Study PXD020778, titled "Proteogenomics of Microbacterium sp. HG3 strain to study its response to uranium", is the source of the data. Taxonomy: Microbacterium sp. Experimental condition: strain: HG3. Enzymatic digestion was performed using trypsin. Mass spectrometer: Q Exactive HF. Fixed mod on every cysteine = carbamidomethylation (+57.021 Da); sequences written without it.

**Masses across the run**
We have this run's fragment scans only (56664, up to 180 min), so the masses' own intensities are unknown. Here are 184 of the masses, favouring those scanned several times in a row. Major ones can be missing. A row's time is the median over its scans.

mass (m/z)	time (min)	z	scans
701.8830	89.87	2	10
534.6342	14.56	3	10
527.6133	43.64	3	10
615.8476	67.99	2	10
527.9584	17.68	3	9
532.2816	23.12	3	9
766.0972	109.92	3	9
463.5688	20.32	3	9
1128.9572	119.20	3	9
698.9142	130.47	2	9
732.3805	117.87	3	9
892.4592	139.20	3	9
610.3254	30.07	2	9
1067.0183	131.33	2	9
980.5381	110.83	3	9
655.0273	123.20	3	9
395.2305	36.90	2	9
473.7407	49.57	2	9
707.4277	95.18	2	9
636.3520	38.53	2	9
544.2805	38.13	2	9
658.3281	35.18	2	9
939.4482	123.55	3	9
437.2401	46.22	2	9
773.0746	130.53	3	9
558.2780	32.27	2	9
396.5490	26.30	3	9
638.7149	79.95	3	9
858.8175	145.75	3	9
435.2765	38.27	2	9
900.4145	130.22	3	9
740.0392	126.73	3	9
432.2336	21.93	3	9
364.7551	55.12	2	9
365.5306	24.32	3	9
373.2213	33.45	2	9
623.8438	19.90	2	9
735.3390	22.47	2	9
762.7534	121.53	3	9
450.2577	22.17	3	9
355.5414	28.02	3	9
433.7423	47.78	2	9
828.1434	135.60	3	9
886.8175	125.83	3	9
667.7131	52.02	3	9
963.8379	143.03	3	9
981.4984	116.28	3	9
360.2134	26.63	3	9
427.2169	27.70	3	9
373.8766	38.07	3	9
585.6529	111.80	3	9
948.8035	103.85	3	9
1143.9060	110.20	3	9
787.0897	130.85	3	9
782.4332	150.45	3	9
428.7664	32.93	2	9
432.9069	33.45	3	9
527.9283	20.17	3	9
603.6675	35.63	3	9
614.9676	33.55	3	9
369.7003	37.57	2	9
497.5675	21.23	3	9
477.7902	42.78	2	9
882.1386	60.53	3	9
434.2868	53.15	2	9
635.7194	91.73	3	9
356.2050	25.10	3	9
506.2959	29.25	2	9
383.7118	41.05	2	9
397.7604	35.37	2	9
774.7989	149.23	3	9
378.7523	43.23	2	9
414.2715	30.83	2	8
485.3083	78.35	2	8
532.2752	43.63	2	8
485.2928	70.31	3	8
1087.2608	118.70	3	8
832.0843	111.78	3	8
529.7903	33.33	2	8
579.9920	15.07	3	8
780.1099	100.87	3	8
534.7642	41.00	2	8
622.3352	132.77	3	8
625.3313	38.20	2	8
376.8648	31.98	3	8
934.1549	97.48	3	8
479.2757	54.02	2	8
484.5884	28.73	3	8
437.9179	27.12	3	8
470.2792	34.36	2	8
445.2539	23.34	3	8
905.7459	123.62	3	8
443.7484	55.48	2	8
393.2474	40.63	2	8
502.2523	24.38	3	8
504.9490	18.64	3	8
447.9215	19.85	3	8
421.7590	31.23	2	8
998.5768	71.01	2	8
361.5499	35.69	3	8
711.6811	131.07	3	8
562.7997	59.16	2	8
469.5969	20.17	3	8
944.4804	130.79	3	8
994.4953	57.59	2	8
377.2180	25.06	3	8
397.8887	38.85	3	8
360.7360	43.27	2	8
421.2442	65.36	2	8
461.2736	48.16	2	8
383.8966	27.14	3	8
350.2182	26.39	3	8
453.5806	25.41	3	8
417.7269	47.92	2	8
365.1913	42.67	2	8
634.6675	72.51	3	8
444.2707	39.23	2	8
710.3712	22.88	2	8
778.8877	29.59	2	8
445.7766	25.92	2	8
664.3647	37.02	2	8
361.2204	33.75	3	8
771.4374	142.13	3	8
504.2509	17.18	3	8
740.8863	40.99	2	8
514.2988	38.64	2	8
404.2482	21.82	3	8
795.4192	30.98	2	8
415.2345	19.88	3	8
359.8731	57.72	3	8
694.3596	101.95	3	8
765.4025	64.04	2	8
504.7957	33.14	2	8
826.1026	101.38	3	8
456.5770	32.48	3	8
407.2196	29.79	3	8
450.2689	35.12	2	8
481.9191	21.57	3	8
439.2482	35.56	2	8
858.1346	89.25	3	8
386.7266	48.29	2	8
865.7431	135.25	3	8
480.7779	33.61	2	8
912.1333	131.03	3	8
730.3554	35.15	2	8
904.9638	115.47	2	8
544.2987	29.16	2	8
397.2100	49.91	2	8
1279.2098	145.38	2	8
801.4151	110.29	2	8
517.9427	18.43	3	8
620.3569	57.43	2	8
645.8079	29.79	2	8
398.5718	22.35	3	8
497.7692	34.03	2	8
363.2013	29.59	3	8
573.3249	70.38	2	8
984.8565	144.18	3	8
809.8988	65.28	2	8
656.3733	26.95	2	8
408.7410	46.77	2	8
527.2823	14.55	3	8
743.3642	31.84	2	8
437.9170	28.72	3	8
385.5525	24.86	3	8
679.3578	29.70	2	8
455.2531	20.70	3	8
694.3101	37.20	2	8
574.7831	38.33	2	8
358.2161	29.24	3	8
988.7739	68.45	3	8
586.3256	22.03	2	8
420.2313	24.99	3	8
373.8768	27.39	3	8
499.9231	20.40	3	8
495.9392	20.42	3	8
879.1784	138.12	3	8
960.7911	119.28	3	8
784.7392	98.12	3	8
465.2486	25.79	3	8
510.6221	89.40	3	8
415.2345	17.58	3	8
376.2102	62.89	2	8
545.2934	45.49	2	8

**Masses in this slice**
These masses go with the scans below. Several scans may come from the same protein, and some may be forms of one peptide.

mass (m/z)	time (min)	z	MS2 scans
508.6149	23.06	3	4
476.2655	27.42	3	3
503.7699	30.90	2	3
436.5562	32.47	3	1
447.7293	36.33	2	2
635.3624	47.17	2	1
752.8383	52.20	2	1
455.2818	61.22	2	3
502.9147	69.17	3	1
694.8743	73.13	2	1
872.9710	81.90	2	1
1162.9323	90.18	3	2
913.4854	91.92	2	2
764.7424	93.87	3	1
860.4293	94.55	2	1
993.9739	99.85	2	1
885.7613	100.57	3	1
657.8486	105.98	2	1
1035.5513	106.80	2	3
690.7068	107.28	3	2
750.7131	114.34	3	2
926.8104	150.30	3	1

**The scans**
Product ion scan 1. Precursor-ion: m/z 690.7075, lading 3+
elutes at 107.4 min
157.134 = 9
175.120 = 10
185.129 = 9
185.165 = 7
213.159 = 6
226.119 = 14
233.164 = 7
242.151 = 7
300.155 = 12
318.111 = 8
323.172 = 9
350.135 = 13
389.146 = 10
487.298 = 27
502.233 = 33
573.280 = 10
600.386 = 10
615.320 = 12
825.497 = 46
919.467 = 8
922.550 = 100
Annotated peaks:
m/z 175.120: y1+ +R
m/z 487.298: y5+
m/z 600.386: y6+ +I
m/z 825.497: y8+ +PQ
m/z 922.550: y9+ +P
m/z 185.129: b2+ +IA
m/z 300.155: b3+ +D
m/z 502.233: b5+ +MA
m/z 615.320: b6+ +I
m/z 157.134: a2+
m/z 226.119: internal-PQ
m/z 242.151: internal-QI
m/z 318.111: internal-ADM
m/z 323.172: internal-PPQ
m/z 350.135: internal-AYD
Rank 1: IADMAIAYDALPPQIAALGR
Match confidence: 0.90
Other contenders: n/a

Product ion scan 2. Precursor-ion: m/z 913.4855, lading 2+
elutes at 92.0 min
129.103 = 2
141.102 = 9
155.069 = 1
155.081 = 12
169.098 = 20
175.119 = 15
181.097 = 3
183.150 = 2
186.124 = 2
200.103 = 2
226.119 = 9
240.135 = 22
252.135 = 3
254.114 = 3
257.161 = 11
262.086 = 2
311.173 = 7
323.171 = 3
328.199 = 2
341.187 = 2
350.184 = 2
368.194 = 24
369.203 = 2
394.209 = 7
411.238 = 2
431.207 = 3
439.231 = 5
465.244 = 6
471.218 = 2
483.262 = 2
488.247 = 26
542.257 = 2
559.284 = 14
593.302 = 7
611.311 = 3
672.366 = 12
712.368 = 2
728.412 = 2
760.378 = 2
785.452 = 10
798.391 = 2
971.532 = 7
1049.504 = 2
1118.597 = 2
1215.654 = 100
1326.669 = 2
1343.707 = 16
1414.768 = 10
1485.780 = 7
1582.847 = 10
Annotated peaks:
m/z 175.119: y1+ +R
m/z 488.247: y4+ +PSE
m/z 559.284: y5+ +A
m/z 672.366: y6+ +L
m/z 785.452: y7+ +I
m/z 971.532: y8+ +W
m/z 1118.597: y9+ +F
m/z 1215.654: y10+ +P
m/z 1343.707: y11+ +Q
m/z 1414.768: y12+ +A
m/z 1485.780: y13+ +A
m/z 1582.847: y14+ +P
m/z 341.187: b4+
m/z 483.262: b6+ +AA
m/z 611.311: b7+ +Q
m/z 471.218: y4-NH3+
m/z 542.257: y5-NH3+
m/z 1326.669: y11-NH3+
m/z 155.081: b2-H2O+
m/z 226.119: b3-H2O+
m/z 323.171: b4-H2O+
m/z 394.209: b5-H2O+
m/z 465.244: b6-H2O+
m/z 593.302: b7-H2O+
m/z 141.102: internal-AP-CO
m/z 169.098: internal-AP
m/z 200.103: internal-AQ
m/z 240.135: internal-APA
m/z 311.173: internal-APAA
m/z 368.194: internal-PAAQ
m/z 431.207: internal-PFW
m/z 728.412: internal-PFWILA
Rank 1: ATAPAAQPFWILAPSER
Match confidence: 0.99
Other contenders: n/a

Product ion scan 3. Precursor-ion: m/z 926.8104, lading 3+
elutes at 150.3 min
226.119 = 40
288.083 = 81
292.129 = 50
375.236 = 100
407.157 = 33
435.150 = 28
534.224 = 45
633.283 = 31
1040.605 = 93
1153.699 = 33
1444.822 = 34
Annotated peaks:
m/z 375.236: y3+ +SLR
m/z 1040.605: y9+
m/z 1153.699: y10+ +I
m/z 1444.822: y12+ +YQ
m/z 288.083: b3+ +DGD
m/z 435.150: b4+ +F
m/z 534.224: b5+ +V
m/z 633.283: b6+ +V
m/z 407.157: a4+
m/z 226.119: internal-PQ
m/z 292.129: internal-YQ
Rank 1: DGDFVVTLGCGNVYQIIPQVLDSLR
Match confidence: 0.90
Other contenders: n/a

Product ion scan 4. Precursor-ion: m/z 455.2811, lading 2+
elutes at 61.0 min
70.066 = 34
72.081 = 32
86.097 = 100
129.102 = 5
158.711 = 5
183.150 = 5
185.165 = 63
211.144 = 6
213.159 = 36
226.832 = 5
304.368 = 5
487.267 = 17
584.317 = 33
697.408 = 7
Annotated peaks:
m/z 487.267: y4+
m/z 584.317: y5+ +P
m/z 697.408: y6+ +L
m/z 213.159: b2+ +LV
m/z 129.102: y1-H2O+
m/z 185.165: a2+
m/z 183.150: internal-LP-CO
m/z 211.144: internal-LP
m/z 70.066: P immonium
m/z 72.081: V immonium
m/z 86.097: L/I immonium
Rank 1: LVLPPGWK
Match confidence: 0.90
Other contenders: n/a

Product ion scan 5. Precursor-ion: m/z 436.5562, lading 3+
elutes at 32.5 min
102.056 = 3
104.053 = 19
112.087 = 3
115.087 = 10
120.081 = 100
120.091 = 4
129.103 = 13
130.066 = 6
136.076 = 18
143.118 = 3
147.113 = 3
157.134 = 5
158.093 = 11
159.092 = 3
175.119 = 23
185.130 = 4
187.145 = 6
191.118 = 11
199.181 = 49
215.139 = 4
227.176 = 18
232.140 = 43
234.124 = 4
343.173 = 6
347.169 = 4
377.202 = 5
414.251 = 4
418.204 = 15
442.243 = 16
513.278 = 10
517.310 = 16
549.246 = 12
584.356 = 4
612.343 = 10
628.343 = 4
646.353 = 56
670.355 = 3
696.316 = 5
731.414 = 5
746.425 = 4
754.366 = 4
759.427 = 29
Annotated peaks:
m/z 175.119: y1+ +R
m/z 232.140: y2+ +G
m/z 347.169: y3+ +D
m/z 418.204: y4+ +A
m/z 549.246: y5+ +M
m/z 696.316: y6+ +F
m/z 513.278: b5+
m/z 612.343: b6+ +V
m/z 158.093: y1-NH3+
m/z 115.087: a2+
m/z 584.356: a6+
m/z 343.173: internal-ADR
m/z 442.243: internal-ADRV
m/z 104.053: M immonium
m/z 112.087: R-NH3 immonium
m/z 120.081: F immonium
Rank 1: AADRVVFMADGR
Match confidence: 0.99
Other contenders: n/a

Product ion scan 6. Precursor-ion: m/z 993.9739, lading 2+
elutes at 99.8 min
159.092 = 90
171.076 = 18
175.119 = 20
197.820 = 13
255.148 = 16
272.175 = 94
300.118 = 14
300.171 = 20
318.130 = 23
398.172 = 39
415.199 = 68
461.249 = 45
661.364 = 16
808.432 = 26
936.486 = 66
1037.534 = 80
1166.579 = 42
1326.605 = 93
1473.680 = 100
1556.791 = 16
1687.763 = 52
Annotated peaks:
m/z 175.119: y1+ +R
m/z 461.249: y4+ +AQS
m/z 661.364: y6+ +TV
m/z 808.432: y7+ +F
m/z 936.486: y9+ +GA
m/z 1037.534: y10+ +T
m/z 1166.579: y11+ +E
m/z 1473.680: y13+ +FC
m/z 1687.763: y15+ +DV
m/z 300.171: b2+ +WI
m/z 415.199: b3+ +D
m/z 272.175: a2+
m/z 159.092: W immonium
Rank 1: WIDVFCETGAFTVAQSR
Match confidence: 0.99
Other contenders: n/a

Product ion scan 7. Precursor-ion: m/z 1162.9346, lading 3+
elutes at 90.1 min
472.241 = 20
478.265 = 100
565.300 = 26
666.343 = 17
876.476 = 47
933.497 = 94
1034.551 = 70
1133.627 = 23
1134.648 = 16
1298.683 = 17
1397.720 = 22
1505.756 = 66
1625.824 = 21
Annotated peaks:
m/z 478.265: y4+
m/z 565.300: y5+ +S
m/z 666.343: y6+ +T
m/z 876.476: y8+ +PI
m/z 933.497: y9+ +G
m/z 1034.551: y10+ +T
m/z 1133.627: y11+ +V
m/z 1505.756: y15+
m/z 1397.720: b12+
m/z 1625.824: b14+ +LD
Rank 1: LAIQCAIDRQEVLDTAALGEGEVTGPITSPAYK
Match confidence: 0.90
Other contenders: n/a

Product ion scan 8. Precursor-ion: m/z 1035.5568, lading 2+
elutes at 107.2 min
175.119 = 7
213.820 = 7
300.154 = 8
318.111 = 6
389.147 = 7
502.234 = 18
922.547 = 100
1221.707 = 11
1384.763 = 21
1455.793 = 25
The same neutral mass as scan 1, at another charge and at about the same time. Shared peaks include that scan's b3+, b5+, y1+ and y9+.
Annotated peaks:
m/z 175.119: y1+ +R
m/z 922.547: y9+
m/z 1221.707: y12+ +DAL
m/z 1384.763: y13+ +Y
m/z 1455.793: y14+ +A
m/z 300.154: b3+ +IAD
m/z 502.234: b5+ +MA
m/z 318.111: internal-ADM
m/z 389.147: internal-ADMA
Rank 1: IADMAIAYDALPPQIAALGR
Match confidence: 0.90
Other contenders: n/a

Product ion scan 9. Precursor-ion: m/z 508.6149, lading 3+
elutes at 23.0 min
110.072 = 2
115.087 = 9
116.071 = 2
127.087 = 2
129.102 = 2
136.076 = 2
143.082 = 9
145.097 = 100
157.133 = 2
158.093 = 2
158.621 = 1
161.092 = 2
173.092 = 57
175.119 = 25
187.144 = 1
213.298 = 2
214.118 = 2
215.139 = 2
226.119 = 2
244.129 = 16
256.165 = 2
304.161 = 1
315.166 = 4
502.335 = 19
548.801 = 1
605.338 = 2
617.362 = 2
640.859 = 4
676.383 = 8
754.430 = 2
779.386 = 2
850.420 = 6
Annotated peaks:
m/z 175.119: y1+ +R
m/z 502.335: y4+ +TLL
m/z 617.362: y5+ +D
m/z 548.801: y9++
m/z 605.338: y10++ +L
m/z 640.859: y11++ +A
m/z 676.383: y12++ +A
m/z 173.092: b2+ +TA
m/z 244.129: b3+ +A
m/z 315.166: b4+ +A
m/z 158.093: y1-NH3+
m/z 226.119: b3-H2O+
m/z 145.097: a2+
m/z 115.087: internal-AA-CO
m/z 143.082: internal-AA
m/z 187.144: internal-TL-CO
m/z 214.118: internal-AAA
m/z 215.139: internal-TL
m/z 256.165: internal-AAL
m/z 110.072: H immonium
Rank 1: TAAALADRHDTLLR
Match confidence: 0.99
Other contenders: n/a

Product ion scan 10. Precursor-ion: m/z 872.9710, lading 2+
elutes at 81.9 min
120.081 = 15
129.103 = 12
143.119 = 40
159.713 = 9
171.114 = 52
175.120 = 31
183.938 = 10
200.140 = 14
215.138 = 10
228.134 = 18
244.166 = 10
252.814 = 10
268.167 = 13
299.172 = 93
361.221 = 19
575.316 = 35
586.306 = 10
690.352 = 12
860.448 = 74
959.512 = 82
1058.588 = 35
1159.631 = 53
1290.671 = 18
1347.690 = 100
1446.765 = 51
Annotated peaks:
m/z 175.120: y1+ +R
m/z 361.221: y3+ +SV
m/z 575.316: y5+ +VD
m/z 690.352: y6+ +D
m/z 860.448: y8+ +GL
m/z 959.512: y9+ +V
m/z 1058.588: y10+ +V
m/z 1159.631: y11+ +T
m/z 1290.671: y12+ +M
m/z 1347.690: y13+ +G
m/z 1446.765: y14+ +V
m/z 171.114: b2+ +AV
m/z 299.172: b3+ +Q
m/z 586.306: b6+ +VGM
m/z 143.119: a2+
m/z 200.140: internal-VQ-CO
m/z 228.134: internal-VQ
Rank 1: AVQVGMTVVGLDVDSVR
Match confidence: 0.99
Other contenders: n/a

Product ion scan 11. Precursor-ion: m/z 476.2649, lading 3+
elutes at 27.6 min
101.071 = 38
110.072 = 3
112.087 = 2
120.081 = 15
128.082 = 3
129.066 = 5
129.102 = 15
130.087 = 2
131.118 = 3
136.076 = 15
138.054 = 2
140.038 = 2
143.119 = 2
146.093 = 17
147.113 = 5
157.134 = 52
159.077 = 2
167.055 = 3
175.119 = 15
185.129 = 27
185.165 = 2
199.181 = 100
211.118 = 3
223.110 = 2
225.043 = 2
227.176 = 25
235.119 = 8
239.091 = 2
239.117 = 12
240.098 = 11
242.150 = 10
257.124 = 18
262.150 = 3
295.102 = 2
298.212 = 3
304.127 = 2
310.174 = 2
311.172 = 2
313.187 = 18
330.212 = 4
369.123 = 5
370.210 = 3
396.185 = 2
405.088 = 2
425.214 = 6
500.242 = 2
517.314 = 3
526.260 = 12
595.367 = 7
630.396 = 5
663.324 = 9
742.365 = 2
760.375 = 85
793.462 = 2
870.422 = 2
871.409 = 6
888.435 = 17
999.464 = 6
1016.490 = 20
Annotated peaks:
m/z 175.119: y1+ +R
m/z 262.150: y2+ +S
m/z 425.214: y3+ +Y
m/z 526.260: y4+ +T
m/z 663.324: y5+ +H
m/z 760.375: y6+ +P
m/z 888.435: y7+ +Q
m/z 1016.490: y8+ +Q
m/z 227.176: b2+ +II
m/z 298.212: b3+ +A
m/z 742.365: y6-H2O+
m/z 870.422: y7-H2O+
m/z 871.409: y7-NH3+
m/z 999.464: y8-NH3+
m/z 500.242: y8-NH3++
m/z 199.181: a2+
m/z 157.134: internal-IA-CO
m/z 185.129: internal-IA
m/z 235.119: internal-PH
m/z 242.150: internal-IQ
m/z 257.124: internal-QQ
m/z 313.187: internal-AIQ
m/z 370.210: internal-IQQ
m/z 101.071: Q immonium
m/z 110.072: H immonium
m/z 112.087: R-NH3 immonium
m/z 136.076: Y immonium
Rank 1: IIAIQQPHTYSR
Match confidence: 0.99
Other contenders: n/a

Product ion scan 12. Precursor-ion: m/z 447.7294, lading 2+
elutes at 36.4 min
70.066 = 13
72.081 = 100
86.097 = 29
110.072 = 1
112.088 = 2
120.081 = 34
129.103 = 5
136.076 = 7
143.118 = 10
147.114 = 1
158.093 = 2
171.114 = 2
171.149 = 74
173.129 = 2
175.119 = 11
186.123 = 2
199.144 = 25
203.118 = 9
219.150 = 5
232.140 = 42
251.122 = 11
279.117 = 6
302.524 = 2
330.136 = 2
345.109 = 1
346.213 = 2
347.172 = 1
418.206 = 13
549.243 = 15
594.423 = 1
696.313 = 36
Relative to scan 5, this peptide measures about 413.20 Da lighter. Shared peaks include scan 5's y1+, y2+, y4+, y5+ and y6+. Moved by the same mass: that scan's b6+ to 199.144 (b2+ here).
Annotated peaks:
m/z 175.119: y1+ +R
m/z 232.140: y2+ +G
m/z 418.206: y4+ +AD
m/z 549.243: y5+ +M
m/z 696.313: y6+ +F
m/z 199.144: b2+ +VV
m/z 346.213: b3+ +F
m/z 158.093: y1-NH3+
m/z 171.149: a2+
m/z 251.122: internal-FM-CO
m/z 279.117: internal-FM
m/z 72.081: V immonium
m/z 112.088: R-NH3 immonium
m/z 120.081: F immonium
Rank 1: VVFMADGR
Match confidence: 0.99
Other contenders: n/a

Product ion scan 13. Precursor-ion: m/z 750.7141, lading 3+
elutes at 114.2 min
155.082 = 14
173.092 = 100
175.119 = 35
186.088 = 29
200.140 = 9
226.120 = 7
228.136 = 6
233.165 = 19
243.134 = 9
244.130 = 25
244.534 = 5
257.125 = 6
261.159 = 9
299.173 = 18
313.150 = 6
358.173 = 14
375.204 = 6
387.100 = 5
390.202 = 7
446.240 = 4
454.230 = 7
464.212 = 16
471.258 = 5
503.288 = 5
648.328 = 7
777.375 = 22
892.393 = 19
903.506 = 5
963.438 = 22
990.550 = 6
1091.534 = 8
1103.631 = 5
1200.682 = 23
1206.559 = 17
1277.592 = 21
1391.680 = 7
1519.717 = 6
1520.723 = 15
Annotated peaks:
m/z 175.119: y1+ +R
m/z 464.212: y4+ +SSD
m/z 648.328: y6+ +AL
m/z 777.375: y7+ +E
m/z 892.393: y8+ +D
m/z 963.438: y9+ +A
m/z 1091.534: y10+ +K
m/z 1206.559: y11+ +D
m/z 1277.592: y12+ +A
m/z 1519.717: y14+ +EL
m/z 173.092: b2+ +TA
m/z 244.130: b3+ +A
m/z 358.173: b4+ +N
m/z 471.258: b5+ +L
m/z 155.082: b2-H2O+
m/z 226.120: b3-H2O+
m/z 454.230: b5-NH3+
m/z 186.088: internal-AN
m/z 200.140: internal-KA
m/z 228.136: internal-NL
m/z 233.165: internal-LF-CO
m/z 243.134: internal-IE
m/z 257.125: internal-AAN
m/z 261.159: internal-LF
m/z 299.173: internal-ANL
m/z 375.204: internal-NLF
m/z 390.202: internal-FIE
m/z 446.240: internal-ANLF
m/z 503.288: internal-LFIE
Rank 1: TAANLFIELADKADEALSSDR
Match confidence: 0.99
Other contenders: n/a

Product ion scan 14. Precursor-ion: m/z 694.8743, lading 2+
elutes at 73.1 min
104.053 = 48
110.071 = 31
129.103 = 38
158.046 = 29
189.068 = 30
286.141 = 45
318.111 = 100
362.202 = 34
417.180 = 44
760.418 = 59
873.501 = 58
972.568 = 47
Annotated peaks:
m/z 362.202: y4+
m/z 760.418: y8+
m/z 873.501: y9+ +L
m/z 972.568: y10+ +V
m/z 189.068: b2+ +MG
m/z 318.111: b3+ +E
m/z 417.180: b4+ +V
m/z 129.103: y1-H2O+
m/z 286.141: internal-GEV
m/z 104.053: M immonium
Rank 1: MGEVVLAVDIGGTK
Match confidence: 0.90
Other contenders: n/a

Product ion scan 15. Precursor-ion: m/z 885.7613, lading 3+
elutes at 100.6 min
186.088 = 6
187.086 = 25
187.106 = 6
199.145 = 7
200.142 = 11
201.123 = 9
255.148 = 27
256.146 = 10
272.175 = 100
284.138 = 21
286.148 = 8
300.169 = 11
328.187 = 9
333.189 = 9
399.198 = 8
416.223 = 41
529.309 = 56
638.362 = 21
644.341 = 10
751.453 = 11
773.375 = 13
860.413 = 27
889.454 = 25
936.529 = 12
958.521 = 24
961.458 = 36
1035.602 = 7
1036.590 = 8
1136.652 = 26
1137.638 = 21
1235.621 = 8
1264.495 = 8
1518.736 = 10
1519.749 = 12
Annotated peaks:
m/z 416.223: y4+
m/z 529.309: y5+ +L
m/z 644.341: y6+ +D
m/z 773.375: y7+ +E
m/z 860.413: y8+ +S
m/z 961.458: y9+ +T
m/z 300.169: b2+ +WI
m/z 399.198: y4-NH3+
m/z 272.175: a2+
m/z 286.148: internal-ER
Rank 1: WIEFDEEREVFTLTSEDLPSGR
Match confidence: 0.90
Other contenders: n/a

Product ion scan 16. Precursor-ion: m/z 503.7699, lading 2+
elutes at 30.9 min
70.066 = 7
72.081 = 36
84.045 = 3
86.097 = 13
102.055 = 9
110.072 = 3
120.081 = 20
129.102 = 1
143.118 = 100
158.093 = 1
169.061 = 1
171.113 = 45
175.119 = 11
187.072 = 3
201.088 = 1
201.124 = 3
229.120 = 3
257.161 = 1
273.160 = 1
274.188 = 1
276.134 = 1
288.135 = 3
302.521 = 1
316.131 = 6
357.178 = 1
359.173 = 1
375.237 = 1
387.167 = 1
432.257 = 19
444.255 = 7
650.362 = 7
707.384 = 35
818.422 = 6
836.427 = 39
Annotated peaks:
m/z 175.119: y1+ +R
m/z 274.188: y2+ +V
m/z 375.237: y3+ +T
m/z 432.257: y4+ +G
m/z 650.362: y6+ +FA
m/z 707.384: y7+ +G
m/z 836.427: y8+ +E
m/z 171.113: b2+ +AV
m/z 357.178: b4+ +EG
m/z 158.093: y1-NH3+
m/z 257.161: y2-NH3+
m/z 818.422: y8-H2O+
m/z 143.118: a2+
m/z 169.061: internal-EG-H2O
m/z 187.072: internal-EG
m/z 201.124: internal-TV
m/z 229.120: internal-VE
m/z 276.134: internal-GFA
m/z 72.081: V immonium
m/z 84.045: E-H2O immonium
m/z 102.055: E immonium
m/z 120.081: F immonium
Rank 1: AVEGFAGTVR
Match confidence: 0.99
Other contenders: n/a

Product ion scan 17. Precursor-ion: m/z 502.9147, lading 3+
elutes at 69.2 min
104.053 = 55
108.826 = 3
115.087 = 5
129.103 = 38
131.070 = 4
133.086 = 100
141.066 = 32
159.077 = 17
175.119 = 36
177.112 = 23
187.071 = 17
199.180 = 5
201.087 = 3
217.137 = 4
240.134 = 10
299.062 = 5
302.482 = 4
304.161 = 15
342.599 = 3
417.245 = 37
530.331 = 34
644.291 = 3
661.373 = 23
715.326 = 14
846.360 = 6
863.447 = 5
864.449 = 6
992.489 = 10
Annotated peaks:
m/z 175.119: y1+ +R
m/z 304.161: y2+ +E
m/z 417.245: y3+ +L
m/z 530.331: y4+ +L
m/z 661.373: y5+ +M
m/z 863.447: y7+ +AM
m/z 992.489: y8+ +E
m/z 187.071: b2+ +AD
m/z 644.291: b6+
m/z 715.326: b7+ +A
m/z 846.360: b8+ +M
m/z 159.077: a2+
m/z 201.087: internal-AE
m/z 104.053: M immonium
Rank 1: ADAEKEAMMLLER
Match confidence: 0.99
Other contenders: n/a

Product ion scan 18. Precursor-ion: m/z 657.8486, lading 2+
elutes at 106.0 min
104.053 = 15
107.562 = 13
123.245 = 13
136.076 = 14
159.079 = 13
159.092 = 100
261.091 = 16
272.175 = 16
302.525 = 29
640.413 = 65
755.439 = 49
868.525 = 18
Annotated peaks:
m/z 640.413: y6+
m/z 755.439: y7+ +D
m/z 868.525: y8+ +L
m/z 261.091: b2+ +ME
m/z 104.053: M immonium
m/z 159.092: W immonium
Rank 1: MEWLDPLALAR
Match confidence: 0.90
Other contenders: n/a

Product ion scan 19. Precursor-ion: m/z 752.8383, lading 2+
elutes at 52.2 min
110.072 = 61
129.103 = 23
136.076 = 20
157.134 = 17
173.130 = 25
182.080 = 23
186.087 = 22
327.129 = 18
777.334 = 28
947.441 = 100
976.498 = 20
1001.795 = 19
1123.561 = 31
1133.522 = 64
Annotated peaks:
m/z 777.334: y7+
m/z 947.441: y9+ +GL
m/z 1133.522: y10+ +W
Rank 1: GADGAWGLATEDEGR
Match confidence: 0.60
Other contenders: n/a

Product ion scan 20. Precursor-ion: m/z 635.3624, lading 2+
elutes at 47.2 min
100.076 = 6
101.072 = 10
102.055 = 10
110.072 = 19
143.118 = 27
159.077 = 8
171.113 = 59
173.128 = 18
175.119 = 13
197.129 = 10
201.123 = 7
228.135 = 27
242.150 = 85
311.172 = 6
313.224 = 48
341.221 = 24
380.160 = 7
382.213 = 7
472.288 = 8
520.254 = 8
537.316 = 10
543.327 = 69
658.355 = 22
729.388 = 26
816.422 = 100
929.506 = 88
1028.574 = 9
Annotated peaks:
m/z 175.119: y1+ +R
m/z 472.288: y4+ +PTV
m/z 543.327: y5+ +A
m/z 658.355: y6+ +D
m/z 729.388: y7+ +A
m/z 816.422: y8+ +S
m/z 929.506: y9+ +L
m/z 1028.574: y10+ +V
m/z 171.113: b2+ +LG
m/z 242.150: b3+ +A
m/z 341.221: b4+ +V
m/z 143.118: a2+
m/z 313.224: a4+
m/z 159.077: internal-SA
m/z 173.128: internal-LS-CO
m/z 201.123: internal-LS
m/z 228.135: internal-GAV
Rank 1: LGAVLSADAPTVR
Match confidence: 0.99
Other contenders: n/a

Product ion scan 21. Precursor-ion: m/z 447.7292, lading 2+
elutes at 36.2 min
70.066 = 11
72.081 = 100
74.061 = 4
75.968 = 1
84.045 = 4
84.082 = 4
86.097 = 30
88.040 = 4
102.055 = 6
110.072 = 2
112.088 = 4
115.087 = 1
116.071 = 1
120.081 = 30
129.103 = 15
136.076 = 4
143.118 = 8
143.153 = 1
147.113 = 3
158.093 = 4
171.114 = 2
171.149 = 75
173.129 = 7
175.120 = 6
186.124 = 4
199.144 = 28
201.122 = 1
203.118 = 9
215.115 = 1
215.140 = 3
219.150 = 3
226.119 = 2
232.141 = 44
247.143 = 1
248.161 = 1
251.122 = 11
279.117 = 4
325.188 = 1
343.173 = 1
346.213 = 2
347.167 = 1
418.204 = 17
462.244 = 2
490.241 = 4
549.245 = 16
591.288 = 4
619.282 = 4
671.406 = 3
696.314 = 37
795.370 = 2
The same precursor as scan 12 and at about the same time. The peaks in common include scan 12's b2+, b3+, y1+, y2+, y4+, y5+ and y6+.
Annotated peaks:
m/z 175.120: y1+ +R
m/z 232.141: y2+ +G
m/z 347.167: y3+ +D
m/z 418.204: y4+ +A
m/z 549.245: y5+ +M
m/z 696.314: y6+ +F
m/z 199.144: b2+ +VV
m/z 346.213: b3+ +F
m/z 158.093: y1-NH3+
m/z 215.115: y2-NH3+
m/z 171.149: a2+
m/z 219.150: internal-VF-CO
m/z 247.143: internal-VF
m/z 251.122: internal-FM-CO
m/z 279.117: internal-FM
m/z 72.081: V immonium
m/z 88.040: D immonium
m/z 112.088: R-NH3 immonium
m/z 120.081: F immonium
Rank 1: VVFMADGR
Match confidence: 0.99
Other contenders: n/a

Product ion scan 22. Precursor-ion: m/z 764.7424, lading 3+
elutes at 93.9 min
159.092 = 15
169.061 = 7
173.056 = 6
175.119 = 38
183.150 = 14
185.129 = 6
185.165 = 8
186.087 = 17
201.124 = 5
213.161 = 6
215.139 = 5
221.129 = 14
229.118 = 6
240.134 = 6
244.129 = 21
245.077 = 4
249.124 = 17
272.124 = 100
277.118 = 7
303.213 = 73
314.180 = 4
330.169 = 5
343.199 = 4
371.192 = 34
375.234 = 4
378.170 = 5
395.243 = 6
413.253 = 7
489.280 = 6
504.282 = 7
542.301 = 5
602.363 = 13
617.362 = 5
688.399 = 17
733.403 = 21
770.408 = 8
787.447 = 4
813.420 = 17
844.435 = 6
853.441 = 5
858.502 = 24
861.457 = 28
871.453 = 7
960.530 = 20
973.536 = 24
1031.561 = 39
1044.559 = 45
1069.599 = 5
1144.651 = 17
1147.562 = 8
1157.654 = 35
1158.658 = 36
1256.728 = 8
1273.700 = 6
Annotated peaks: none
Rank 1: unidentified
Seems to contain ions of: GQKVEDITFEIAVQMLADKR (3+, m/z 764.41): y1+ 175.119, b2+ 186.087, y2+ 303.213, b3+ 314.180, b4+ 413.253, y4+ 489.280, y5+ 602.363, y6+ 733.403, b7+ 770.408, y7+ 861.457, b8+ 871.453, y8+ 960.530, y9+ 1031.561, y10+ 1144.651, b10+ 1147.562, y11+ 1273.700

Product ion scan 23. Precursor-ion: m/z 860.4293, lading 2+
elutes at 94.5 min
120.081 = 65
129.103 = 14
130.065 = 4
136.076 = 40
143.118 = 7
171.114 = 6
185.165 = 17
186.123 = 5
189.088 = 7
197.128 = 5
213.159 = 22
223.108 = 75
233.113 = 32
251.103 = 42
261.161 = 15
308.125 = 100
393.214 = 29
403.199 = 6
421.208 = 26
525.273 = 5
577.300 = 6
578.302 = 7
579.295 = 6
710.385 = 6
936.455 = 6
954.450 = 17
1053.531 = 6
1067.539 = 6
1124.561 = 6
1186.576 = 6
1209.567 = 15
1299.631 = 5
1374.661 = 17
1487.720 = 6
Annotated peaks:
m/z 233.113: y2+ +VD
m/z 1186.576: y10+
m/z 1299.631: y11+ +I
m/z 251.103: b2+ +SY
m/z 308.125: b3+ +G
m/z 421.208: b4+ +L
m/z 1374.661: b12+
m/z 1487.720: b13+ +L
m/z 1053.531: y9-H2O+
m/z 403.199: b4-H2O+
m/z 1209.567: b11-H2O+
m/z 223.108: a2+
m/z 393.214: a4+
m/z 143.118: internal-GL-CO
m/z 171.114: internal-GL
m/z 185.165: internal-LV-CO
m/z 186.123: internal-GK
m/z 213.159: internal-LV
m/z 261.161: internal-FL
m/z 525.273: internal-YTFL
m/z 120.081: F immonium
m/z 136.076: Y immonium
Rank 1: SYGLIDEGKYTFLVD
Match confidence: 0.90
Other contenders: n/a

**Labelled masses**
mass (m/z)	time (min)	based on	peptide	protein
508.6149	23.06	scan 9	TAAALADRHDTLLR	Transcriptional regulator (A0A4Y4B5B9)
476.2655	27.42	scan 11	IIAIQQPHTYSR	murC
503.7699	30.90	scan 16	AVEGFAGTVR	murC
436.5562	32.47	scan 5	AADRVVFMADGR	Amino acid ABC transporter ATP-binding protein (A0ACD4BBJ2)
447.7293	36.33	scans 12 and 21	VVFMADGR	Amino acid ABC transporter ATP-binding protein (A0ACD4BBJ2)
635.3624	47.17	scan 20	LGAVLSADAPTVR	-
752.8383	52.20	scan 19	GADGAWGLATEDEGR (uncertain)	-
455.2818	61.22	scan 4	LVLPPGWK	-
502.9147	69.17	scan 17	ADAEKEAMMLLER	Amino acid ABC transporter ATP-binding protein (A0ACD4BBJ2)
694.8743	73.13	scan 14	MGEVVLAVDIGGTK	Transcriptional regulator (A0A4Y4B5B9)
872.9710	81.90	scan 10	AVQVGMTVVGLDVDSVR	-
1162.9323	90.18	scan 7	LAIQCAIDRQEVLDTAALGEGEVTGPITSPAYK	ABC transporter substrate-binding protein (A0A4Y4BBE4)
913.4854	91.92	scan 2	ATAPAAQPFWILAPSER	-
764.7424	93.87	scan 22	no label	-
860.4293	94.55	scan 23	SYGLIDEGKYTFLVD	rplW
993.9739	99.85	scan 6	WIDVFCETGAFTVAQSR	-
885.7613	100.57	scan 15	WIEFDEEREVFTLTSEDLPSGR	-
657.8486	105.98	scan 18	MEWLDPLALAR	cydA
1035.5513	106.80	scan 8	IADMAIAYDALPPQIAALGR	-
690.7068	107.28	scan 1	IADMAIAYDALPPQIAALGR	-
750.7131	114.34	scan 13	TAANLFIELADKADEALSSDR	-
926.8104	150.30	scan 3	DGDFVVTLGCGNVYQIIPQVLDSLR	murC

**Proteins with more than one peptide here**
- Scans 3, 11 and 16: 3 peptides of UDP-N-acetylmuramate--L-alanine ligase (murC, A0AAD3X627, Microbacterium maritypicum). These scans cover residues 308-317, 357-368 and 437-461 of its 466 residues.
- Scans 5, 12, 17 and 21: 3 peptides of Amino acid ABC transporter ATP-binding protein (NMQ05_06630, A0ACD4BBJ2, Microbacterium maritypicum). These scans cover residues 117-129 and 208-219 of its 248 residues.
- Scans 9 and 14: 2 peptides of Transcriptional regulator (MLI01_02790, A0A4Y4B5B9, Microbacterium maritypicum). These scans cover residues 1-28 of its 310 residues.